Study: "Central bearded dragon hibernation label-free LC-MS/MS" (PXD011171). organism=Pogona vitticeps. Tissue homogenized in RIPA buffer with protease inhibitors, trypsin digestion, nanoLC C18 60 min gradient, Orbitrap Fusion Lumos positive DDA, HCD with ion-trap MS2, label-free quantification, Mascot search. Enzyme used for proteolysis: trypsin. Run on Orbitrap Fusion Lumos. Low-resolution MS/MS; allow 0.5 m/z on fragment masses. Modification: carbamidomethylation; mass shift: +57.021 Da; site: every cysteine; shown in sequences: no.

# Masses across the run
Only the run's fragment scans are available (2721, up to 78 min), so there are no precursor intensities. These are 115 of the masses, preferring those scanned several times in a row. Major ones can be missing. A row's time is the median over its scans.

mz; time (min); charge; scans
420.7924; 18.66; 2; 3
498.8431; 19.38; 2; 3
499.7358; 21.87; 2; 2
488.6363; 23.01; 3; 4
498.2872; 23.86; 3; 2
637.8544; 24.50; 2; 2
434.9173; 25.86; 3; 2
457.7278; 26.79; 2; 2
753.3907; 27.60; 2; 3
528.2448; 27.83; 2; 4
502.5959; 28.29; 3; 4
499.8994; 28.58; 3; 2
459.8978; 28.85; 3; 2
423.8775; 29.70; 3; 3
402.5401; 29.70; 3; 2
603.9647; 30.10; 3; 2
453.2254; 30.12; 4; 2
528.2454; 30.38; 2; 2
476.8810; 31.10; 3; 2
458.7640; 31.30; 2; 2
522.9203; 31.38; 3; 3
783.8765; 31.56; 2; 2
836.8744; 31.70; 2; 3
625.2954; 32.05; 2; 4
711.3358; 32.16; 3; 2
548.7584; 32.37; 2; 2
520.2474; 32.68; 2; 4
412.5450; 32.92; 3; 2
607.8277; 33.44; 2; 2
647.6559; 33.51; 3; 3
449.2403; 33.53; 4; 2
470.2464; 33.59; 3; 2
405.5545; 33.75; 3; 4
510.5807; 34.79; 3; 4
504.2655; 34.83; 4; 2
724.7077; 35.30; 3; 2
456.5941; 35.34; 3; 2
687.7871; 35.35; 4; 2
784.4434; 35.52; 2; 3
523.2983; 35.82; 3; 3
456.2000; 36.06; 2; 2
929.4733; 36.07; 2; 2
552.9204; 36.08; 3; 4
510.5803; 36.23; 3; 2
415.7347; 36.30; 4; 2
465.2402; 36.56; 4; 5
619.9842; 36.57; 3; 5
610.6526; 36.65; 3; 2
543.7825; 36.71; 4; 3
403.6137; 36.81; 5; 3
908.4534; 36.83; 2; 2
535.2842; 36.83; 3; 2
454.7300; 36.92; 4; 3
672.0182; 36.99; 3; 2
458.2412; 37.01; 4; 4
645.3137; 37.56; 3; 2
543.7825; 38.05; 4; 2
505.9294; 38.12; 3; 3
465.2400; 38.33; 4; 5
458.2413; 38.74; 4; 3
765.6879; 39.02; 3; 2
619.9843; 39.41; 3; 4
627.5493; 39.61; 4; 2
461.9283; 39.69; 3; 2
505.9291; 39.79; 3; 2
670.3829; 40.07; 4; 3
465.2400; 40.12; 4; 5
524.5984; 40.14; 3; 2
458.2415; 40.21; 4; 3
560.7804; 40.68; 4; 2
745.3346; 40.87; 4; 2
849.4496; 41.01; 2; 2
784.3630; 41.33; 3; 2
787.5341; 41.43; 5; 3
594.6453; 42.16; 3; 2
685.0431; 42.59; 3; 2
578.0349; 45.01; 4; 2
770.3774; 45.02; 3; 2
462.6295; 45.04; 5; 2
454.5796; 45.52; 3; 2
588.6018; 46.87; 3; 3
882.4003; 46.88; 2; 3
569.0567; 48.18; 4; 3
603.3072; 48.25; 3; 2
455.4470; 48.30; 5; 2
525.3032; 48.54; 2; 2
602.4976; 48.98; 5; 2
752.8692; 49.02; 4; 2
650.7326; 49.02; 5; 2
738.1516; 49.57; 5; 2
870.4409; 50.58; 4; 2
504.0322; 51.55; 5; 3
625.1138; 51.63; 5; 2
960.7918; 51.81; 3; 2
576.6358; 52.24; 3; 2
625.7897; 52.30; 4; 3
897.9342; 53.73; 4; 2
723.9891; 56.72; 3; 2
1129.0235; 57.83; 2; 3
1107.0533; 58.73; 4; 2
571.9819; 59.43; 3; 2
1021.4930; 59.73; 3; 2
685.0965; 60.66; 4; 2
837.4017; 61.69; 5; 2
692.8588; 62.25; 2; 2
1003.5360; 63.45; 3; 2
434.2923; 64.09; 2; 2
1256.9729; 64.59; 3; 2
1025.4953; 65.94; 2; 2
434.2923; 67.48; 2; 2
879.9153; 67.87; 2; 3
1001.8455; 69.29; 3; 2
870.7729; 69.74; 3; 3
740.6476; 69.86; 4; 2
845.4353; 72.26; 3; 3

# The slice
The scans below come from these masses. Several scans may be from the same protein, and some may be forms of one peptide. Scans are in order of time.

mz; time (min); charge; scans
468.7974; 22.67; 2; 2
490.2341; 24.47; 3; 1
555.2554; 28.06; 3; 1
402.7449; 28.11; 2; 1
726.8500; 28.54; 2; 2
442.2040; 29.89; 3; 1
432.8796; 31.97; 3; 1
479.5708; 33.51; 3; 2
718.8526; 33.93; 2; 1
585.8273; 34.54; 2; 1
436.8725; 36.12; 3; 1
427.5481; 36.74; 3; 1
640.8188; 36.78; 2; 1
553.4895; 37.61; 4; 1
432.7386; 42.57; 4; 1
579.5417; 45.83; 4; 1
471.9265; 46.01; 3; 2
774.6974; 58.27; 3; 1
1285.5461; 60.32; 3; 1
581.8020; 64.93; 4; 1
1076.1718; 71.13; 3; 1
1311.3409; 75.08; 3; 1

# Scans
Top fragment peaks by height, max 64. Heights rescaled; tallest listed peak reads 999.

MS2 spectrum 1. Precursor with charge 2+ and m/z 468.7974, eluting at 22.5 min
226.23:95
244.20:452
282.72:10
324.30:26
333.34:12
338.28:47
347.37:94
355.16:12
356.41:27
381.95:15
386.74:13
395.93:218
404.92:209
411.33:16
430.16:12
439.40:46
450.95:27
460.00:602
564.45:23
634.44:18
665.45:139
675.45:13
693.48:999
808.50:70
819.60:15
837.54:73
Ranking:
#1 VSAKPLPPK: leaning
Source protein: ribonuclease H (TTC31, A0ABM5GL83), if the peptide is right
Matched peaks:
| m/z | ion |
|---|---|
| 693.48 | b7 |
| 460.00 | precursor-18(2+) |
| 244.20 | y2 |
| 395.93 | b8(2+) |
| 665.45 | a7 |
| 226.23 | y2-18 |
| 347.37 | b7(2+) |
| 837.54 | y8 |
| 324.30 | y3-17 |

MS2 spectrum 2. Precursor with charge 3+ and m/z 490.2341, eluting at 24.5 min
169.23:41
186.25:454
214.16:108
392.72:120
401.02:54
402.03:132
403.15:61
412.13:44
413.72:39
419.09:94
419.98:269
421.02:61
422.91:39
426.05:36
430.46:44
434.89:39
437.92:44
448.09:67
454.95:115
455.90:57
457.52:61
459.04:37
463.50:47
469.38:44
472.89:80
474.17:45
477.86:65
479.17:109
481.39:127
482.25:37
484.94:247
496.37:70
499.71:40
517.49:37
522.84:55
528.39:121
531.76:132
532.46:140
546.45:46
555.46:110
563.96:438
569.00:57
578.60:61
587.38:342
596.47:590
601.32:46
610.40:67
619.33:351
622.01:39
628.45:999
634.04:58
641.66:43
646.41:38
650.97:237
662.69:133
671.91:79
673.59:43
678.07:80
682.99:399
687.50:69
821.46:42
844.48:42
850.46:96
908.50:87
Ranking:
#1 NVEAM[Oxidation]SGM[Oxidation]EGRKK: confident
Source protein: Troponin I, slow skeletal muscle (TNNI1, A0ABM5G6G3)
Matched peaks:
| m/z | ion |
|---|---|
| 628.45 | y11(2+) |
| 186.25 | a2 |
| 563.96 | y10(2+) |
| 619.33 | y11-18(2+) |
| 528.39 | y9(2+) |
| 454.95 | y8(2+) |
| 214.16 | b2 |
| 908.50 | y8 |
| 678.07 | y12(2+) |
| 821.46 | y7 |

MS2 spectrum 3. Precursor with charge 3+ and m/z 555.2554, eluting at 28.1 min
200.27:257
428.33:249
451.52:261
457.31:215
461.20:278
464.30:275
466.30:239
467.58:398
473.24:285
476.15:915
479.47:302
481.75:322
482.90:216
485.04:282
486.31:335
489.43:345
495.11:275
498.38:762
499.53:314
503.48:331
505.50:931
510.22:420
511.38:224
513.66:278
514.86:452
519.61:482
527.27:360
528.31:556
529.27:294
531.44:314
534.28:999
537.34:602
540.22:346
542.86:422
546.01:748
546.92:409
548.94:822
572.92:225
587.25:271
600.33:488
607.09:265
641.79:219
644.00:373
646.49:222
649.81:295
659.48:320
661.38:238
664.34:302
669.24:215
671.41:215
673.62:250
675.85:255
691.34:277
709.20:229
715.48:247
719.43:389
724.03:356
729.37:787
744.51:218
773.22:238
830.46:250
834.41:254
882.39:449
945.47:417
Ranking:
#1 LRSAGDETDGQGGKDSA: confident
Source protein: Thiamine-triphosphatase (THTPA, A0A6J0V1H8)
Matched peaks:
| m/z | ion |
|---|---|
| 534.28 | y6 |
| 729.37 | b7 |
| 600.33 | b6 |
| 945.47 | b9 |
| 719.43 | y8 |
| 473.24 | b9(2+) |
| 464.30 | b9-18(2+) |
| 834.41 | y9 |
| 830.46 | b8 |
| 428.33 | b4 |
| 744.51 | b15(2+) |
| 457.31 | a5 |

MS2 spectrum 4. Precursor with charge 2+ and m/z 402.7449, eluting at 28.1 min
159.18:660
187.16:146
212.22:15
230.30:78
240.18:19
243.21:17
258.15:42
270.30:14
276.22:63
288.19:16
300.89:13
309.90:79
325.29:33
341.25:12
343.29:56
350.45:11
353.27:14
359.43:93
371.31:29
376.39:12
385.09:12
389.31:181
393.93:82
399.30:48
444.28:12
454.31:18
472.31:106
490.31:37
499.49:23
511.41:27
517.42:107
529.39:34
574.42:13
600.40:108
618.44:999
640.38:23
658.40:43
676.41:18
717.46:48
Ranking:
#1 SVTKLEK: confident
Source protein: Tropomyosin alpha-1 chain isoform X22 (TPM1, A0ABM5EYB5)
Matched peaks:
| m/z | ion |
|---|---|
| 618.44 | y5 |
| 159.18 | a2 |
| 389.31 | y3 |
| 187.16 | b2 |
| 600.40 | y5-18 |
| 517.42 | y4 |
| 359.43 | y6(2+) |
| 393.93 | precursor-18(2+) |
| 309.90 | y5(2+) |
| 276.22 | y2 |
| 399.30 | b4-17 |
| 717.46 | y6 |
| 658.40 | b6 |
| 258.15 | y2-18 |
| 529.39 | b5 |
| 371.31 | y3-18 |
| 511.41 | b5-18 |
| 640.38 | b6-18 |
| 499.49 | y4-18 |

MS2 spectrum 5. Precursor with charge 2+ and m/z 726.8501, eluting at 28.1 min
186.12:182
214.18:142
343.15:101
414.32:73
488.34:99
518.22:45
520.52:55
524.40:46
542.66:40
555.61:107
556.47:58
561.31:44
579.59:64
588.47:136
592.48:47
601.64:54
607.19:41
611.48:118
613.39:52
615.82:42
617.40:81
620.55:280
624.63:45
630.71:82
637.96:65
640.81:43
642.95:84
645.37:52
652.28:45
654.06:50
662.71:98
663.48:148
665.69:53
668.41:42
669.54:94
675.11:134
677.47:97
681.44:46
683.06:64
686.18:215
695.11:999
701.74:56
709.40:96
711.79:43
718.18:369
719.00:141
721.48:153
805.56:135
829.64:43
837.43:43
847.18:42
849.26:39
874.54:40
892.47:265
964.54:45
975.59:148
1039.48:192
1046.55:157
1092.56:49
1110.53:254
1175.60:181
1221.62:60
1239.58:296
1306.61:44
Relative to scan 2, the neutral mass is about 15.99 Da lighter. Shared peaks include that scan's b2. Moved by the same mass, divided by the ion's charge: scan 2's y7 to 805.56, y8 to 892.47, y11(2+) to 620.55.
Ranking:
#1 NVEAM[Oxidation]SGMEGRKK: confident
Source protein: Troponin I, slow skeletal muscle (TNNI1, A0ABM5G6G3)
Matched peaks:
| m/z | ion |
|---|---|
| 718.18 | precursor-18(2+) |
| 1239.58 | y11 |
| 620.55 | y11(2+) |
| 892.47 | y8 |
| 1110.53 | y10 |
| 1039.48 | y9 |
| 186.12 | a2 |
| 214.18 | b2 |
| 805.56 | y7 |
| 611.48 | y11-18(2+) |
| 343.15 | b3 |
| 488.34 | y4 |
| 617.40 | y5 |
| 1221.62 | y11-18 |
| 1092.56 | y10-18 |
| 561.31 | b5 |
| 1306.61 | b12 |
| 874.54 | y8-18 |

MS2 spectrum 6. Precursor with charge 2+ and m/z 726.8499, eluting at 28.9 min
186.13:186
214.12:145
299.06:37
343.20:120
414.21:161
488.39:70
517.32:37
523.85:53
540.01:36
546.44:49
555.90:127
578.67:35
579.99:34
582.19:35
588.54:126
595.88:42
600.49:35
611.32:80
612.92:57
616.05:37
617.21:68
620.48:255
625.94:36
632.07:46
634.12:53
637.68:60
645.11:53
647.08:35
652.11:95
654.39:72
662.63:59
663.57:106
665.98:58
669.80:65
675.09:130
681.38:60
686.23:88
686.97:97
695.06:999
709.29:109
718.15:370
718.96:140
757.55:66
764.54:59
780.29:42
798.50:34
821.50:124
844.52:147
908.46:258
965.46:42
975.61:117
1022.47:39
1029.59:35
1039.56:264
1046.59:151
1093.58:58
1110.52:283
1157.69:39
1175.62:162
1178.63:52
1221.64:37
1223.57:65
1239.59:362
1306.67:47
The same precursor as scan 5. A modification may sit on another residue here, which would move the fragments between the two sites. Shared peaks include scan 5's b2, b3, b12, y4, y9, y10, y11 and y11(2+).
Ranking:
#1 NVEAMSGM[Oxidation]EGRKK: confident
Source protein: Troponin I, slow skeletal muscle (TNNI1, A0ABM5G6G3)
Matched peaks:
| m/z | ion |
|---|---|
| 718.15 | precursor-18(2+) |
| 1239.59 | y11 |
| 1110.52 | y10 |
| 1039.56 | y9 |
| 908.46 | y8 |
| 620.48 | y11(2+) |
| 186.13 | a2 |
| 414.21 | b4 |
| 214.12 | b2 |
| 555.90 | y10(2+) |
| 821.50 | y7 |
| 343.20 | b3 |
| 611.32 | y11-18(2+) |
| 488.39 | y4 |
| 669.80 | y12(2+) |
| 764.54 | y6 |
| 1093.58 | y10-17 |
| 1178.63 | b11 |
| 1306.67 | b12 |
| 965.46 | b9 |
| 517.32 | a5 |
| 1221.64 | y11-18 |

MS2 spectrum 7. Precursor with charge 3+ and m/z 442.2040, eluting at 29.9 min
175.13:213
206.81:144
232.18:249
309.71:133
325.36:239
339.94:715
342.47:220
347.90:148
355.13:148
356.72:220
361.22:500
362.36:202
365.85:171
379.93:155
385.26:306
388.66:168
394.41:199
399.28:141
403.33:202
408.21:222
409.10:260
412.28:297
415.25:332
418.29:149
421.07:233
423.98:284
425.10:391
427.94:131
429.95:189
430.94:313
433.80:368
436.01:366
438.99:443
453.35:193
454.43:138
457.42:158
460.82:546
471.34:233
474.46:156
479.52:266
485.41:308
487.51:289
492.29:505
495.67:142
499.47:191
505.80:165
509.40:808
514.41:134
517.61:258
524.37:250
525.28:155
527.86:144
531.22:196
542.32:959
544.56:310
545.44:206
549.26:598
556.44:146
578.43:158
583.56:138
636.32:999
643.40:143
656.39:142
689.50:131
Ranking:
#1 KNVEAM[Oxidation]SGMEGR: confident
Source protein: Troponin I, slow skeletal muscle (TNNI1, A0ABM5G6G3)
Matched peaks:
| m/z | ion |
|---|---|
| 636.32 | y6 |
| 542.32 | b5 |
| 549.26 | y5 |
| 492.29 | y4 |
| 361.22 | y3 |
| 232.18 | y2 |
| 471.34 | b4 |
| 175.13 | y1 |
| 531.22 | y5-18 |
| 388.66 | b7(2+) |
| 427.94 | y8(2+) |

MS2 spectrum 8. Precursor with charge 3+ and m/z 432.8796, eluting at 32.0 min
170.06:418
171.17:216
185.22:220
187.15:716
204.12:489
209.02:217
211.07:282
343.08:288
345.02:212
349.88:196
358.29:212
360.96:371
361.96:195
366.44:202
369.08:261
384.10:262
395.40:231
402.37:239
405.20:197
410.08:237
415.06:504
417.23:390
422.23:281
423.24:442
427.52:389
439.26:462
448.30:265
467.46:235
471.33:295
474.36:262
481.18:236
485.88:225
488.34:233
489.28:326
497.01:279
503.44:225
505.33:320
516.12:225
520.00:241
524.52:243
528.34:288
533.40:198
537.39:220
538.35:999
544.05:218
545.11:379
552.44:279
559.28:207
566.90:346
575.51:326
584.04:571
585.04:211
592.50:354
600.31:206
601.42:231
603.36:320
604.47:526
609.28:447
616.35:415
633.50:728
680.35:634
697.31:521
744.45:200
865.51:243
Ranking:
#1 KM[Oxidation]FDAAKSPTGQ: confident
Source protein: Troponin I, slow skeletal muscle (TNNI1, A0ABM5G6G3)
Matched peaks:
| m/z | ion |
|---|---|
| 538.35 | b4 |
| 680.35 | b6 |
| 204.12 | y2 |
| 609.28 | b5 |
| 423.24 | b3 |
| 489.28 | y5 |
| 497.01 | b9(2+) |
| 448.30 | b8(2+) |
| 402.37 | y4 |
| 345.02 | y7(2+) |
| 600.31 | y6-17 |
| 405.20 | b3-18 or b7(2+) |

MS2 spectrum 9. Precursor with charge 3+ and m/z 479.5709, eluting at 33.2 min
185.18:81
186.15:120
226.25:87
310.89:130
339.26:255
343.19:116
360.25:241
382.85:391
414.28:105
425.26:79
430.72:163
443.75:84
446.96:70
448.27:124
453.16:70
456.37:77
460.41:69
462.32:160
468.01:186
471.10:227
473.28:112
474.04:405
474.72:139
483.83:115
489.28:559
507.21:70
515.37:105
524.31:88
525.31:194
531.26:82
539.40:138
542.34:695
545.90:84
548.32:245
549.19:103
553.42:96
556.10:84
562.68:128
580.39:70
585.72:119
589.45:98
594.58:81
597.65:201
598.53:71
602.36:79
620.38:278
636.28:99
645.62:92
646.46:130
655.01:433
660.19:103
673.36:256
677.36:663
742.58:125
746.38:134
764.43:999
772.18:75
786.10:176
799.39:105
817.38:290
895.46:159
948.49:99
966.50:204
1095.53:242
Ranking:
#1 KNVEAMSGMEGRK: confident
Source protein: Troponin I, slow skeletal muscle (TNNI1, A0ABM5G6G3)
Matched peaks:
| m/z | ion |
|---|---|
| 764.43 | y7 |
| 542.34 | b5 |
| 677.36 | y6 |
| 489.28 | y4 |
| 655.01 | y12(2+) |
| 382.85 | y7(2+) |
| 817.38 | b8 |
| 620.38 | y5 |
| 673.36 | b6 |
| 339.26 | y6(2+) |
| 548.32 | y10(2+) |
| 1095.53 | y10 |
| 360.25 | y3 |
| 966.50 | y9 |
| 525.31 | b5-17 |
| 895.46 | y8 |
| 474.72 | b9(2+) or y9-18(2+) |
| 539.40 | b10(2+) or y10-18(2+) |
| 746.38 | y7-18 |
| 310.89 | y5(2+) |
| 448.27 | y8(2+) |
| 343.19 | y3-17 |
| 483.83 | y9(2+) |
| 799.39 | b8-18 |
| 948.49 | b9 |
| 524.31 | b5-18 |
| 602.36 | y5-18 |
| 453.16 | b4-18 |

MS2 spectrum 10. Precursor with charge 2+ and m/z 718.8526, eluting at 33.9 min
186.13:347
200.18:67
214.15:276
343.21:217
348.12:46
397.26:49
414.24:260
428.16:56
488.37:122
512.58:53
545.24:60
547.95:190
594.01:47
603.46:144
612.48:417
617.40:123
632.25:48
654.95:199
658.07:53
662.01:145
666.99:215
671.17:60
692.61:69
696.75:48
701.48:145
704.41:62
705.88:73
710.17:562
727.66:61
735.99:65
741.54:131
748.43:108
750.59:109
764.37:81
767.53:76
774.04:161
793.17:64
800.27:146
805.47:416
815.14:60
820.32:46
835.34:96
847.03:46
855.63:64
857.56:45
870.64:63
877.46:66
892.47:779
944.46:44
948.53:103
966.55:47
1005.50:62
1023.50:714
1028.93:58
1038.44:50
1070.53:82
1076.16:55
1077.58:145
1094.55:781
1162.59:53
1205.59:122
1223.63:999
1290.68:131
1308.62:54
Against scan 6, the neutral mass is about 15.99 Da lighter. Recurring here: scan 6's b2, b3, b4 and y4. Moved by the same mass: that scan's b11 to 1162.59, b12 to 1290.68, y6 to 748.43, y7 to 805.47, y8 to 892.47.
Ranking:
#1 NVEAMSGMEGRKK: confident
Source protein: Troponin I, slow skeletal muscle (TNNI1, A0ABM5G6G3)
Matched peaks:
| m/z | ion |
|---|---|
| 1223.63 | y11 |
| 1094.55 | y10 |
| 892.47 | y8 |
| 1023.50 | y9 |
| 710.17 | precursor-18(2+) |
| 612.48 | y11(2+) |
| 805.47 | y7 |
| 186.13 | a2 |
| 214.15 | b2 |
| 414.24 | b4 |
| 343.21 | b3 |
| 547.95 | y10(2+) |
| 662.01 | y12(2+) |
| 1077.58 | y10-17 |
| 603.46 | y11-18(2+) |
| 1290.68 | b12 |
| 617.40 | y5 |
| 488.37 | y4 |
| 1205.59 | y11-18 |
| 748.43 | y6 |
| 1005.50 | y9-18 |
| 545.24 | b5 |
| 1162.59 | b11 |
| 397.26 | b4-17 |
| 632.25 | b6 |
| 820.32 | b8 |

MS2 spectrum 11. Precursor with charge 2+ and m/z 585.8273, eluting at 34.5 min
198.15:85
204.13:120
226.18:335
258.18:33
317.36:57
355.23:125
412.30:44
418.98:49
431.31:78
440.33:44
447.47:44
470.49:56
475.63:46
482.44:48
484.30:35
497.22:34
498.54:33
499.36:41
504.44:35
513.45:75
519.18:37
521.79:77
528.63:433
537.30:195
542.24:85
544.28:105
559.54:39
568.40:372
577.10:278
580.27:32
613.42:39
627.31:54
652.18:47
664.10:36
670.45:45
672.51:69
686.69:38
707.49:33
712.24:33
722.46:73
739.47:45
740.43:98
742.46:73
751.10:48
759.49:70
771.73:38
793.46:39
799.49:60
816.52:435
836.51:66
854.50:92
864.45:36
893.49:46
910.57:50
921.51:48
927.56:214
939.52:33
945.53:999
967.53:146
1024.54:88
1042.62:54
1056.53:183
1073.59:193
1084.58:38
Ranking:
#1 PQEGSKLNLGK: confident
Source protein: Myozenin-1 isoform X1 (MYOZ1, A0A6J0TEF1)
Matched peaks:
| m/z | ion |
|---|---|
| 945.53 | y9 |
| 816.52 | y8 |
| 226.18 | b2 |
| 577.10 | precursor-18(2+) |
| 927.56 | y9-18 |
| 537.30 | y10(2+) |
| 1073.59 | y10 |
| 1056.53 | y10-17 |
| 967.53 | b9 |
| 355.23 | b3 |
| 204.13 | y2 |
| 544.28 | y5 |
| 740.43 | b7 |
| 854.50 | b8 |
| 1024.54 | b10 |
| 198.15 | a2 |
| 431.31 | y4 |
| 722.46 | b7-18 |
| 742.46 | y7-17 |
| 759.49 | y7 |
| 672.51 | y6 |
| 836.51 | b8-18 |
| 799.49 | y8-17 |
| 317.36 | y3 |
| 627.31 | b6 |
| 412.30 | b4 |
| 499.36 | b5 |
| 939.52 | a9 |

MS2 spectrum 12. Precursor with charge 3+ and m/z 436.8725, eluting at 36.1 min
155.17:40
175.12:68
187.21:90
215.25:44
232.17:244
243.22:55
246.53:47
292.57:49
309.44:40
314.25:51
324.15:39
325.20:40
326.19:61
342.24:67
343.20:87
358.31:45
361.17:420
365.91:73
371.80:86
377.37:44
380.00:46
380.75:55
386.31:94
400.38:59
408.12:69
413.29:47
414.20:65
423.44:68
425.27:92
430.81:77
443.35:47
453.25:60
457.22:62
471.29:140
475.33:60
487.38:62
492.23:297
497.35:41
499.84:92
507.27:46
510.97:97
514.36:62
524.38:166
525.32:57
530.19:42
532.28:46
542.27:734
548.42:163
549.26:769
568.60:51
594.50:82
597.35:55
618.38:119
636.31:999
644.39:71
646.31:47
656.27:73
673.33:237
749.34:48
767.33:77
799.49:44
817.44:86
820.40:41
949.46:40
Against scan 7, the neutral mass is about 15.99 Da lighter. Recurring here: that scan's b4, b5, y1, y2, y3, y4, y5 and y6. Shifted by that mass, divided by the ion's charge: that scan's b7(2+) to 380.75.
Ranking:
#1 KNVEAMSGMEGR: confident
Source protein: Troponin I, slow skeletal muscle (TNNI1, A0ABM5G6G3)
Matched peaks:
| m/z | ion |
|---|---|
| 636.31 | y6 |
| 549.26 | y5 |
| 542.27 | b5 |
| 361.17 | y3 |
| 492.23 | y4 |
| 232.17 | y2 |
| 673.33 | b6 |
| 524.38 | b5-18 |
| 471.29 | b4 |
| 343.20 | y3-18 |
| 817.44 | b8 |
| 371.80 | b7-18(2+) |
| 767.33 | y7 |
| 175.12 | y1 |
| 342.24 | b3 |
| 453.25 | b4-18 |
| 380.75 | b7(2+) |
| 243.22 | b2 |
| 314.25 | a3 |
| 749.34 | y7-18 |
| 532.28 | y5-17 |
| 820.40 | y8-18 |
| 325.20 | b3-17 |

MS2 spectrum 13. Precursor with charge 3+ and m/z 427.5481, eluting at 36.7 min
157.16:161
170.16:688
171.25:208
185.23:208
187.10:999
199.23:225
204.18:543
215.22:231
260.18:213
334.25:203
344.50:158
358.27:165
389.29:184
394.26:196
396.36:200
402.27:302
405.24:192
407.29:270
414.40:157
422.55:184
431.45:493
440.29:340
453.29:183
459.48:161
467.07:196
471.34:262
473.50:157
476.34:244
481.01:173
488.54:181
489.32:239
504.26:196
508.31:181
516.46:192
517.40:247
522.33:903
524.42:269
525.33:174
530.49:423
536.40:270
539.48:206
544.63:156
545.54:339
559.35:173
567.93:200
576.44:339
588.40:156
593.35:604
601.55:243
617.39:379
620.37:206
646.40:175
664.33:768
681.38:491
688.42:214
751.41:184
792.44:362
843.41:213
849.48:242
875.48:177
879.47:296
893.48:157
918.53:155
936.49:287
Against scan 8, this peptide measures about 15.99 Da lighter. Shared peaks include scan 8's y2, y4 and y5. Moved by the same mass, divided by the ion's charge: scan 8's b3 to 407.29, b4 to 522.33, b5 to 593.35, b6 to 664.33, b8(2+) to 440.29.
Ranking:
#1 KMFDAAKSPTGQ: confident
Source protein: Troponin I, slow skeletal muscle (TNNI1, A0ABM5G6G3)
Matched peaks:
| m/z | ion |
|---|---|
| 187.10 | y2-17 |
| 522.33 | b4 |
| 664.33 | b6 |
| 593.35 | b5 |
| 204.18 | y2 |
| 431.45 | b8-18(2+) |
| 530.49 | b10-18(2+) |
| 617.39 | y6 |
| 792.44 | b7 |
| 440.29 | b8(2+) |
| 402.27 | y4 |
| 879.47 | b8 |
| 407.29 | b3 |
| 489.32 | y5 |
| 688.42 | y7 |
| 260.18 | b2 |
| 539.48 | b10(2+) |
| 567.93 | b11(2+) or y11-18(2+) |
| 504.26 | b4-18 |
| 389.29 | b3-18 |
| 646.40 | b6-18 |

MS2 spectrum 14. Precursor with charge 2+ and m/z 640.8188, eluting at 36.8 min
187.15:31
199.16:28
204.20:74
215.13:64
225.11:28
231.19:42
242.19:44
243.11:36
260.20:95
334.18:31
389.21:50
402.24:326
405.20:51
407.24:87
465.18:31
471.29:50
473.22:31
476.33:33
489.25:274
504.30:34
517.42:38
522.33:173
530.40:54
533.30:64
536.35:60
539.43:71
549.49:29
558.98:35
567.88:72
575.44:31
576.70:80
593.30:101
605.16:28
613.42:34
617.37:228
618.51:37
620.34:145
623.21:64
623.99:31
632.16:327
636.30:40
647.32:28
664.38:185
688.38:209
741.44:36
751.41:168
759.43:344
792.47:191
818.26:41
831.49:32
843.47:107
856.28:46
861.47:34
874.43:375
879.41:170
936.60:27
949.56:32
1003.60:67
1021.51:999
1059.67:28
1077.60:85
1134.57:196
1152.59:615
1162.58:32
The same neutral mass as scan 13, in a different charge state and at about the same time. Shared peaks include that scan's b6, b7, b8, y2, y4, y5, y6 and y7.
Ranking:
#1 KMFDAAKSPTGQ: confident
Source protein: Troponin I, slow skeletal muscle (TNNI1, A0ABM5G6G3)
Matched peaks:
| m/z | ion |
|---|---|
| 1021.51 | y10 |
| 1152.59 | y11 |
| 874.43 | y9 |
| 759.43 | y8 |
| 632.16 | precursor-18(2+) |
| 402.24 | y4 |
| 489.25 | y5 |
| 617.37 | y6 |
| 688.38 | y7 |
| 1134.57 | b11 |
| 792.47 | b7 |
| 664.38 | b6 |
| 522.33 | b4 |
| 879.41 | b8 |
| 593.30 | b5 |
| 260.20 | b2 |
| 407.24 | b3 |
| 1077.60 | b10 |
| 576.70 | y11(2+) |
| 204.20 | y2 |
| 1003.60 | y10-18 |
| 471.29 | y5-18 |
| 389.21 | b3-18 |
| 242.19 | b2-18 |
| 618.51 | y6 isotope |
| 741.44 | y8-18 |
| 504.30 | b4-18 |
| 861.47 | b8-18 |
| 575.44 | b5-18 |
| 187.15 | y2-17 |
| 647.32 | b6-17 |
| 1059.67 | b10-18 |

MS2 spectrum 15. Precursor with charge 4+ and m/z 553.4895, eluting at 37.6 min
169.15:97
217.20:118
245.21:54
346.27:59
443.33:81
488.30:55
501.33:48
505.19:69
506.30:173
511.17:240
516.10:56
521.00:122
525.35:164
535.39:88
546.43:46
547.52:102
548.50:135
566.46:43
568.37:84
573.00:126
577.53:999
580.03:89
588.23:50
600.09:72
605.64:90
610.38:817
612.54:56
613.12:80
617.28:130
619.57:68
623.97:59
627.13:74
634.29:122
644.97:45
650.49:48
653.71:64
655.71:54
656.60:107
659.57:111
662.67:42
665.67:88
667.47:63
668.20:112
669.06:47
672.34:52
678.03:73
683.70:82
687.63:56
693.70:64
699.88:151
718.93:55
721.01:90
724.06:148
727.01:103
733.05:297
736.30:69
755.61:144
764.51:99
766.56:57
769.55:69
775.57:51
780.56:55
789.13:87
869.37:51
Ranking: no confident match

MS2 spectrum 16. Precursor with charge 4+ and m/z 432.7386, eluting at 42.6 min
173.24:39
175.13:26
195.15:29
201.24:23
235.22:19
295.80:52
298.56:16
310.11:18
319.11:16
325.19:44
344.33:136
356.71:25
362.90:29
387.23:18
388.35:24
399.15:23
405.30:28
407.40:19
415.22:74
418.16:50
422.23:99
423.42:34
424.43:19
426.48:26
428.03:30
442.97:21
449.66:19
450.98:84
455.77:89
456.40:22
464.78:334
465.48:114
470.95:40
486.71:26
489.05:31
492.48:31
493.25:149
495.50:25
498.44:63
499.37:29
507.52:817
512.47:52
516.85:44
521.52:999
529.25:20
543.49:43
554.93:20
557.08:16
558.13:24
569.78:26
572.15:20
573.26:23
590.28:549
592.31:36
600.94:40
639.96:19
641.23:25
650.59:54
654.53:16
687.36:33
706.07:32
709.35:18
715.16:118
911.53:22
Ranking:
#1 TGRSIRGLSLPPACSR: confident
Source protein: Creatine kinase U-type, mitochondrial (CKMT1A, A0ABM5EZ09)
Matched peaks:
| m/z | ion |
|---|---|
| 521.52 | b10(2+) |
| 590.28 | y5 |
| 464.78 | b9(2+) |
| 493.25 | y4 |
| 344.33 | y6(2+) |
| 422.23 | y3 |
| 455.77 | b9-18(2+) |
| 423.42 | y3 isotope |
| 687.36 | y6 |
| 175.13 | y1 |
| 529.25 | y10(2+) |

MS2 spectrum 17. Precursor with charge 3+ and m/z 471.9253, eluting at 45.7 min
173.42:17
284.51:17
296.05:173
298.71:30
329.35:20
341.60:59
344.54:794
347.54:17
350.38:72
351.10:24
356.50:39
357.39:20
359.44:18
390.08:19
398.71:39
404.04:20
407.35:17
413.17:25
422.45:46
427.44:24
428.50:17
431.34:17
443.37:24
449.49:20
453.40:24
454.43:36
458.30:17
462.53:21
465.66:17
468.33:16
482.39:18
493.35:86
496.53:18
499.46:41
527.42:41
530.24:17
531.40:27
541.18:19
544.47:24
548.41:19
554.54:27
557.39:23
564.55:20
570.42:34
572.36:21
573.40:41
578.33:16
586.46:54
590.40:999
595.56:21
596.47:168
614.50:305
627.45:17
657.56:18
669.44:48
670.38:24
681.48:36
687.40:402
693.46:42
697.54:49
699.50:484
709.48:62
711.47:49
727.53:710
Compared with scan 16, the neutral mass is about 314.17 Da lighter. Shared peaks include that scan's y4, y5, y6 and y6(2+).
Ranking:
#1 SIRGLSLPPACSR: confident
Source protein: Creatine kinase U-type, mitochondrial (CKMT1A, A0ABM5EZ09)
Matched peaks:
| m/z | ion |
|---|---|
| 590.40 | y5 |
| 344.54 | y6(2+) |
| 727.53 | b7 |
| 687.40 | y6 |
| 614.50 | b6 |
| 296.05 | y5(2+) |
| 596.47 | b6-18 |
| 493.35 | y4 |
| 669.44 | y6-18 |
| 573.40 | y5-17 |
| 527.42 | b5 |
| 572.36 | y5-18 |

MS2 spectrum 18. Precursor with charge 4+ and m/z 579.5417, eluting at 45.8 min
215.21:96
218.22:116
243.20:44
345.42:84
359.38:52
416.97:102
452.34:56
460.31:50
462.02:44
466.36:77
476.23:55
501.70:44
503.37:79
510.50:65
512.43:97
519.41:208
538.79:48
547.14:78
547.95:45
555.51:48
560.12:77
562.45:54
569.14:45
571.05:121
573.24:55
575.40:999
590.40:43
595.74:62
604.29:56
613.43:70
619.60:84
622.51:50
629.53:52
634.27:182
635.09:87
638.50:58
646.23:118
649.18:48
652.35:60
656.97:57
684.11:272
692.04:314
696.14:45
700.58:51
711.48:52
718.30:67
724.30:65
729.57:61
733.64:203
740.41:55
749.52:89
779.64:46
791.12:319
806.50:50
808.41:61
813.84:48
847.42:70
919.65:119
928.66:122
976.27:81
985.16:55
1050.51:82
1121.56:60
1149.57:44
Ranking:
#1 ELHNKIDVVDEERYDIEAK: confident
Source protein: Troponin I, slow skeletal muscle (TNNI1, A0ABM5G6G3)
Matched peaks:
| m/z | ion |
|---|---|
| 575.40 | y5 |
| 791.12 | y13(2+) |
| 692.04 | y17(3+) |
| 684.11 | y11(2+) |
| 733.64 | y12(2+) |
| 634.27 | y10(2+) |
| 928.66 | b15(2+) |
| 919.65 | b15-18(2+) |
| 646.23 | y16(3+) |
| 218.22 | y2 |
| 512.43 | y8(2+) |
| 215.21 | a2 |
| 619.60 | b15(3+) |
| 976.27 | b16-18(2+) |
| 847.42 | y14(2+) |
| 604.29 | b5-18 |
| 985.16 | b16(2+) |
| 476.23 | b4-18 |
| 711.48 | b12(2+) |
| 460.31 | y4 |
| 622.51 | b5 |
| 243.20 | b2 |

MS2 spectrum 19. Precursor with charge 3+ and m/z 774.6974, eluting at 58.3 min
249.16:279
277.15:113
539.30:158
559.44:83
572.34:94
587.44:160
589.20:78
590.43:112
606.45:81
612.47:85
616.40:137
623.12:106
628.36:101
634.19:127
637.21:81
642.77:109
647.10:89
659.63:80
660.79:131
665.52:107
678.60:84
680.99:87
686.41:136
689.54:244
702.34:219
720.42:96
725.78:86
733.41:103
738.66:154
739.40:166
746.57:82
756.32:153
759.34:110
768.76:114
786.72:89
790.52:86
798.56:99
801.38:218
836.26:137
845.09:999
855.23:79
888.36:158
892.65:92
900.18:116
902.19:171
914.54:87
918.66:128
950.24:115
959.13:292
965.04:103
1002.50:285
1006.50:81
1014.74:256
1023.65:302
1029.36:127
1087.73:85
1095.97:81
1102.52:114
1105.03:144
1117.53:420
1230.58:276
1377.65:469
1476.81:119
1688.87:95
Ranking:
#1 IYENNPDVFIDNSVDHFQR: confident
Source protein: Myozenin-1 isoform X1 (MYOZ1, A0A6J0TEF1)
Matched peaks:
| m/z | ion |
|---|---|
| 845.09 | y14(2+) |
| 1377.65 | y11 |
| 1117.53 | y9 |
| 1023.65 | y17(2+) |
| 959.13 | y16(2+) |
| 1002.50 | y8 |
| 249.16 | a2 |
| 1230.58 | y10 |
| 689.54 | y11(2+) |
| 702.34 | y5 |
| 801.38 | y6 |
| 902.19 | y15(2+) |
| 587.44 | y4 |
| 888.36 | y7 |
| 1105.03 | y18(2+) |
| 660.79 | b11(2+) |
| 634.19 | b5 |
| 1476.81 | y12 |
| 768.76 | precursor-18(3+) |
| 277.15 | b2 |
| 1688.87 | y14 |
| 559.44 | y9(2+) |
| 1095.97 | y18-18(2+) |

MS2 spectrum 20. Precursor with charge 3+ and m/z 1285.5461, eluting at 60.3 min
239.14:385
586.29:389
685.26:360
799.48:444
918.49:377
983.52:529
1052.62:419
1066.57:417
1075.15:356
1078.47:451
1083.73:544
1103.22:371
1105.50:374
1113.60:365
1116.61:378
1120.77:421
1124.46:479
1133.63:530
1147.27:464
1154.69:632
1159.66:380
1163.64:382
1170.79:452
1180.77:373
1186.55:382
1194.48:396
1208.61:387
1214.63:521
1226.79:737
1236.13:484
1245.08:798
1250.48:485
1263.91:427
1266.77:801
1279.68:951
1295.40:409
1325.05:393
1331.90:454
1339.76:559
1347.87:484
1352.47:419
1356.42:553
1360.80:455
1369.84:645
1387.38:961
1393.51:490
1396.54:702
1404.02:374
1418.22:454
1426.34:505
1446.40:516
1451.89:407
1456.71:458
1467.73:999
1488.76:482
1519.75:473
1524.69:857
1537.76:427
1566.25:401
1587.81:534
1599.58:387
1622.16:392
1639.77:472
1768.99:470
Ranking:
#1 GFGSFRFPSGNQGGAGPSQGAGGSGGGNVYSEDNDDDLYG: fairly confident
Source protein: Transitional endoplasmic reticulum ATPase (VCP, A0ABM5FUS6)
Matched peaks:
| m/z | ion |
|---|---|
| 1467.73 | b15 |
| 1279.68 | precursor-18(3+) |
| 1524.69 | b16 |
| 1396.54 | b14 |
| 1154.69 | b11 |
| 1339.76 | b13 |
| 1083.73 | b24(2+) |
| 983.52 | b9 |
| 799.48 | b7 |
| 239.14 | y2 |

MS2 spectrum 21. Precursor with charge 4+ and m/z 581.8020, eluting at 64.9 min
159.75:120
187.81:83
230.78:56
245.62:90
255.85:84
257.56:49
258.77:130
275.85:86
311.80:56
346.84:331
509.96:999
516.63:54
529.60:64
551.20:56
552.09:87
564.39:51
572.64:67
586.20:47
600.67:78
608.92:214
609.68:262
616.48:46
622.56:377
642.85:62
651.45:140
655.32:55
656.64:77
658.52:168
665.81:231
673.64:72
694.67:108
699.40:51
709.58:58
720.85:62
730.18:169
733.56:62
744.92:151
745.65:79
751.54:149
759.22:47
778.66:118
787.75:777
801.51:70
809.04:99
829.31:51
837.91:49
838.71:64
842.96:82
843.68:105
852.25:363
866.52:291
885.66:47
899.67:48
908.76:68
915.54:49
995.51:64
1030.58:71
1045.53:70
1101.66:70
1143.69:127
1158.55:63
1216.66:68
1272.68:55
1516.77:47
Ranking:
#1 SVTKLEKSIDDLEDELYAQK: fairly confident
Source protein: Tropomyosin alpha-1 chain isoform X22 (TPM1, A0ABM5EYB5)
Matched peaks:
| m/z | ion |
|---|---|
| 787.75 | b14(2+) |
| 622.56 | y5 |
| 852.25 | b15(2+) |
| 866.52 | y7 |
| 665.81 | b12(2+) |
| 608.92 | b11(2+) |
| 730.18 | b13(2+) |
| 658.52 | b6 |
| 751.54 | y6 |
| 778.66 | b14-18(2+) |
| 842.96 | b15-18(2+) |
| 656.64 | b12-18(2+) |
| 1101.66 | b10 |
| 1216.66 | b11 |
| 908.76 | b16(2+) |
| 529.60 | b5 |
| 995.51 | y8 |
| 733.56 | y6-18 |
| 311.80 | y5(2+) |
| 899.67 | b16-18(2+) |

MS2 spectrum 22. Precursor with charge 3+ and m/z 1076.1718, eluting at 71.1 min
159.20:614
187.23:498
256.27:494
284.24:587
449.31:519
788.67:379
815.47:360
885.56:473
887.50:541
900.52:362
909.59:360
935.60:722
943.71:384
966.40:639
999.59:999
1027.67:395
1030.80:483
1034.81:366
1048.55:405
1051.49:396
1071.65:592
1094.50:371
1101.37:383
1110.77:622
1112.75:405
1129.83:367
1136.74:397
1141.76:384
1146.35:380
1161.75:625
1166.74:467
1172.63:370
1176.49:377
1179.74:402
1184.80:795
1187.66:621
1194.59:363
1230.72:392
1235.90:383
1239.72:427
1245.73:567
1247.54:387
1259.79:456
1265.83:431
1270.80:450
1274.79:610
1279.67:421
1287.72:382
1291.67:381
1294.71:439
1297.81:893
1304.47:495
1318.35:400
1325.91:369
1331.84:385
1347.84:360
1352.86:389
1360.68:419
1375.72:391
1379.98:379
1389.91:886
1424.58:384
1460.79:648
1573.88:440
Ranking:
#1 SVISDEKKIALLYLNEDEGEEDDDGPWF: fairly confident
Source protein: Synemin (SYNM, A0ABM5EWV9)
Matched peaks:
| m/z | ion |
|---|---|
| 1297.81 | b12 |
| 1389.91 | b25(2+) |
| 1184.80 | b11 |
| 159.20 | imm. W |
| 1071.65 | b10 |
| 887.50 | b8 |
| 449.31 | y3 |
| 187.23 | b2 |
| 1166.74 | b11-18 |

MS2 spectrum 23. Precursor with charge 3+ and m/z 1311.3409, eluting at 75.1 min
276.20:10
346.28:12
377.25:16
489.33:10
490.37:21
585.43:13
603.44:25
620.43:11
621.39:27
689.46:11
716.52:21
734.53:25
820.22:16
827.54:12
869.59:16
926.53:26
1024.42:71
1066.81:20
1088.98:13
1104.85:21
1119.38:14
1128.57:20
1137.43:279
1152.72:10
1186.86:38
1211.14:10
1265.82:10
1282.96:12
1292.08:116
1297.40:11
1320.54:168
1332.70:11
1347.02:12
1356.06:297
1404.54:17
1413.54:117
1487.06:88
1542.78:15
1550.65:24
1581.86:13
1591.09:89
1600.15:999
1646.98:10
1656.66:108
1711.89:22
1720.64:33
Ranking:
#1 LMTFQLPEFDAGPLVPEPVIVYNQEITNRPSFNR: confident
Source protein: Myozenin-1 isoform X1 (MYOZ1, A0A6J0TEF1)
Matched peaks:
| m/z | ion |
|---|---|
| 1600.15 | y28(2+) |
| 1356.06 | y24(2+) |
| 1137.43 | y19(2+) |
| 1320.54 | y23(2+) |
| 1413.54 | y25(2+) |
| 1292.08 | y22(2+) |
| 1656.66 | y29(2+) |
| 1591.09 | y28-18(2+) |
| 1487.06 | y26(2+) |
| 1024.42 | y17(2+) |
| 1186.86 | y20(2+) |
| 1720.64 | y30(2+) |
| 621.39 | b5 |
| 734.53 | b6 |
| 716.52 | b6-18 |

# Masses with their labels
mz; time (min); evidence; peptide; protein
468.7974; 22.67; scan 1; VSAKPLPPK (uncertain); TTC31, if the peptide is right
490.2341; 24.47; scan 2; NVEAM[Oxidation]SGM[Oxidation]EGRKK; TNNI1
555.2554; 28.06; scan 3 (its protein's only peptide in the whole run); LRSAGDETDGQGGKDSA; THTPA (rests on one peptide)
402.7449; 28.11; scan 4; SVTKLEK; TPM1
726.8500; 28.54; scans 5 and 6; NVEAMSGM[Oxidation]EGRKK; TNNI1
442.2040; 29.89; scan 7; KNVEAM[Oxidation]SGMEGR; TNNI1
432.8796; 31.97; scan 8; KM[Oxidation]FDAAKSPTGQ; TNNI1
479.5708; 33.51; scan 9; KNVEAMSGMEGRK; TNNI1
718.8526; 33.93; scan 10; NVEAMSGMEGRKK; TNNI1
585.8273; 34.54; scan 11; PQEGSKLNLGK; MYOZ1
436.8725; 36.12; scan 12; KNVEAMSGMEGR; TNNI1
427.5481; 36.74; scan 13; KMFDAAKSPTGQ; TNNI1
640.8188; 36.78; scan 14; KMFDAAKSPTGQ; TNNI1
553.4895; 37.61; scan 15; no label; -
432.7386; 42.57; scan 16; TGRSIRGLSLPPACSR; CKMT1A
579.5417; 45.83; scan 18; ELHNKIDVVDEERYDIEAK; TNNI1
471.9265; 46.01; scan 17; SIRGLSLPPACSR; CKMT1A
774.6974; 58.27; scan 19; IYENNPDVFIDNSVDHFQR; MYOZ1
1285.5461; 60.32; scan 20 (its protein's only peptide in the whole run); GFGSFRFPSGNQGGAGPSQGAGGSGGGNVYSEDNDDDLYG; VCP (rests on one peptide)
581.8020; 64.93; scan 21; SVTKLEKSIDDLEDELYAQK; TPM1
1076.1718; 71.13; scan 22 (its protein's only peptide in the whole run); SVISDEKKIALLYLNEDEGEEDDDGPWF; SYNM (rests on one peptide)
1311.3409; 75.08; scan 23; LMTFQLPEFDAGPLVPEPVIVYNQEITNRPSFNR; MYOZ1

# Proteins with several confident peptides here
- Scans 2, 5, 6, 7, 8, 9, 10, 12, 13, 14 and 18: 5 peptides of Troponin I, slow skeletal muscle (TNNI1, A0ABM5G6G3). These scans cover residues 47-65 and 142-166 of its 166 residues.
- Scans 4 and 21: 2 peptides of Tropomyosin alpha-1 chain isoform X22 (TPM1, A0ABM5EYB5). These scans cover residues 245-264 of its 334 residues.
- Scans 11, 19 and 23: 3 peptides of Myozenin-1 isoform X1 (MYOZ1, A0A6J0TEF1). These scans cover residues 28-38, 73-91 and 246-279 of its 308 residues.
- Scans 16 and 17: 2 peptides of Creatine kinase U-type, mitochondrial (CKMT1A, A0ABM5EZ09). These scans cover residues 167-182 of its 418 residues.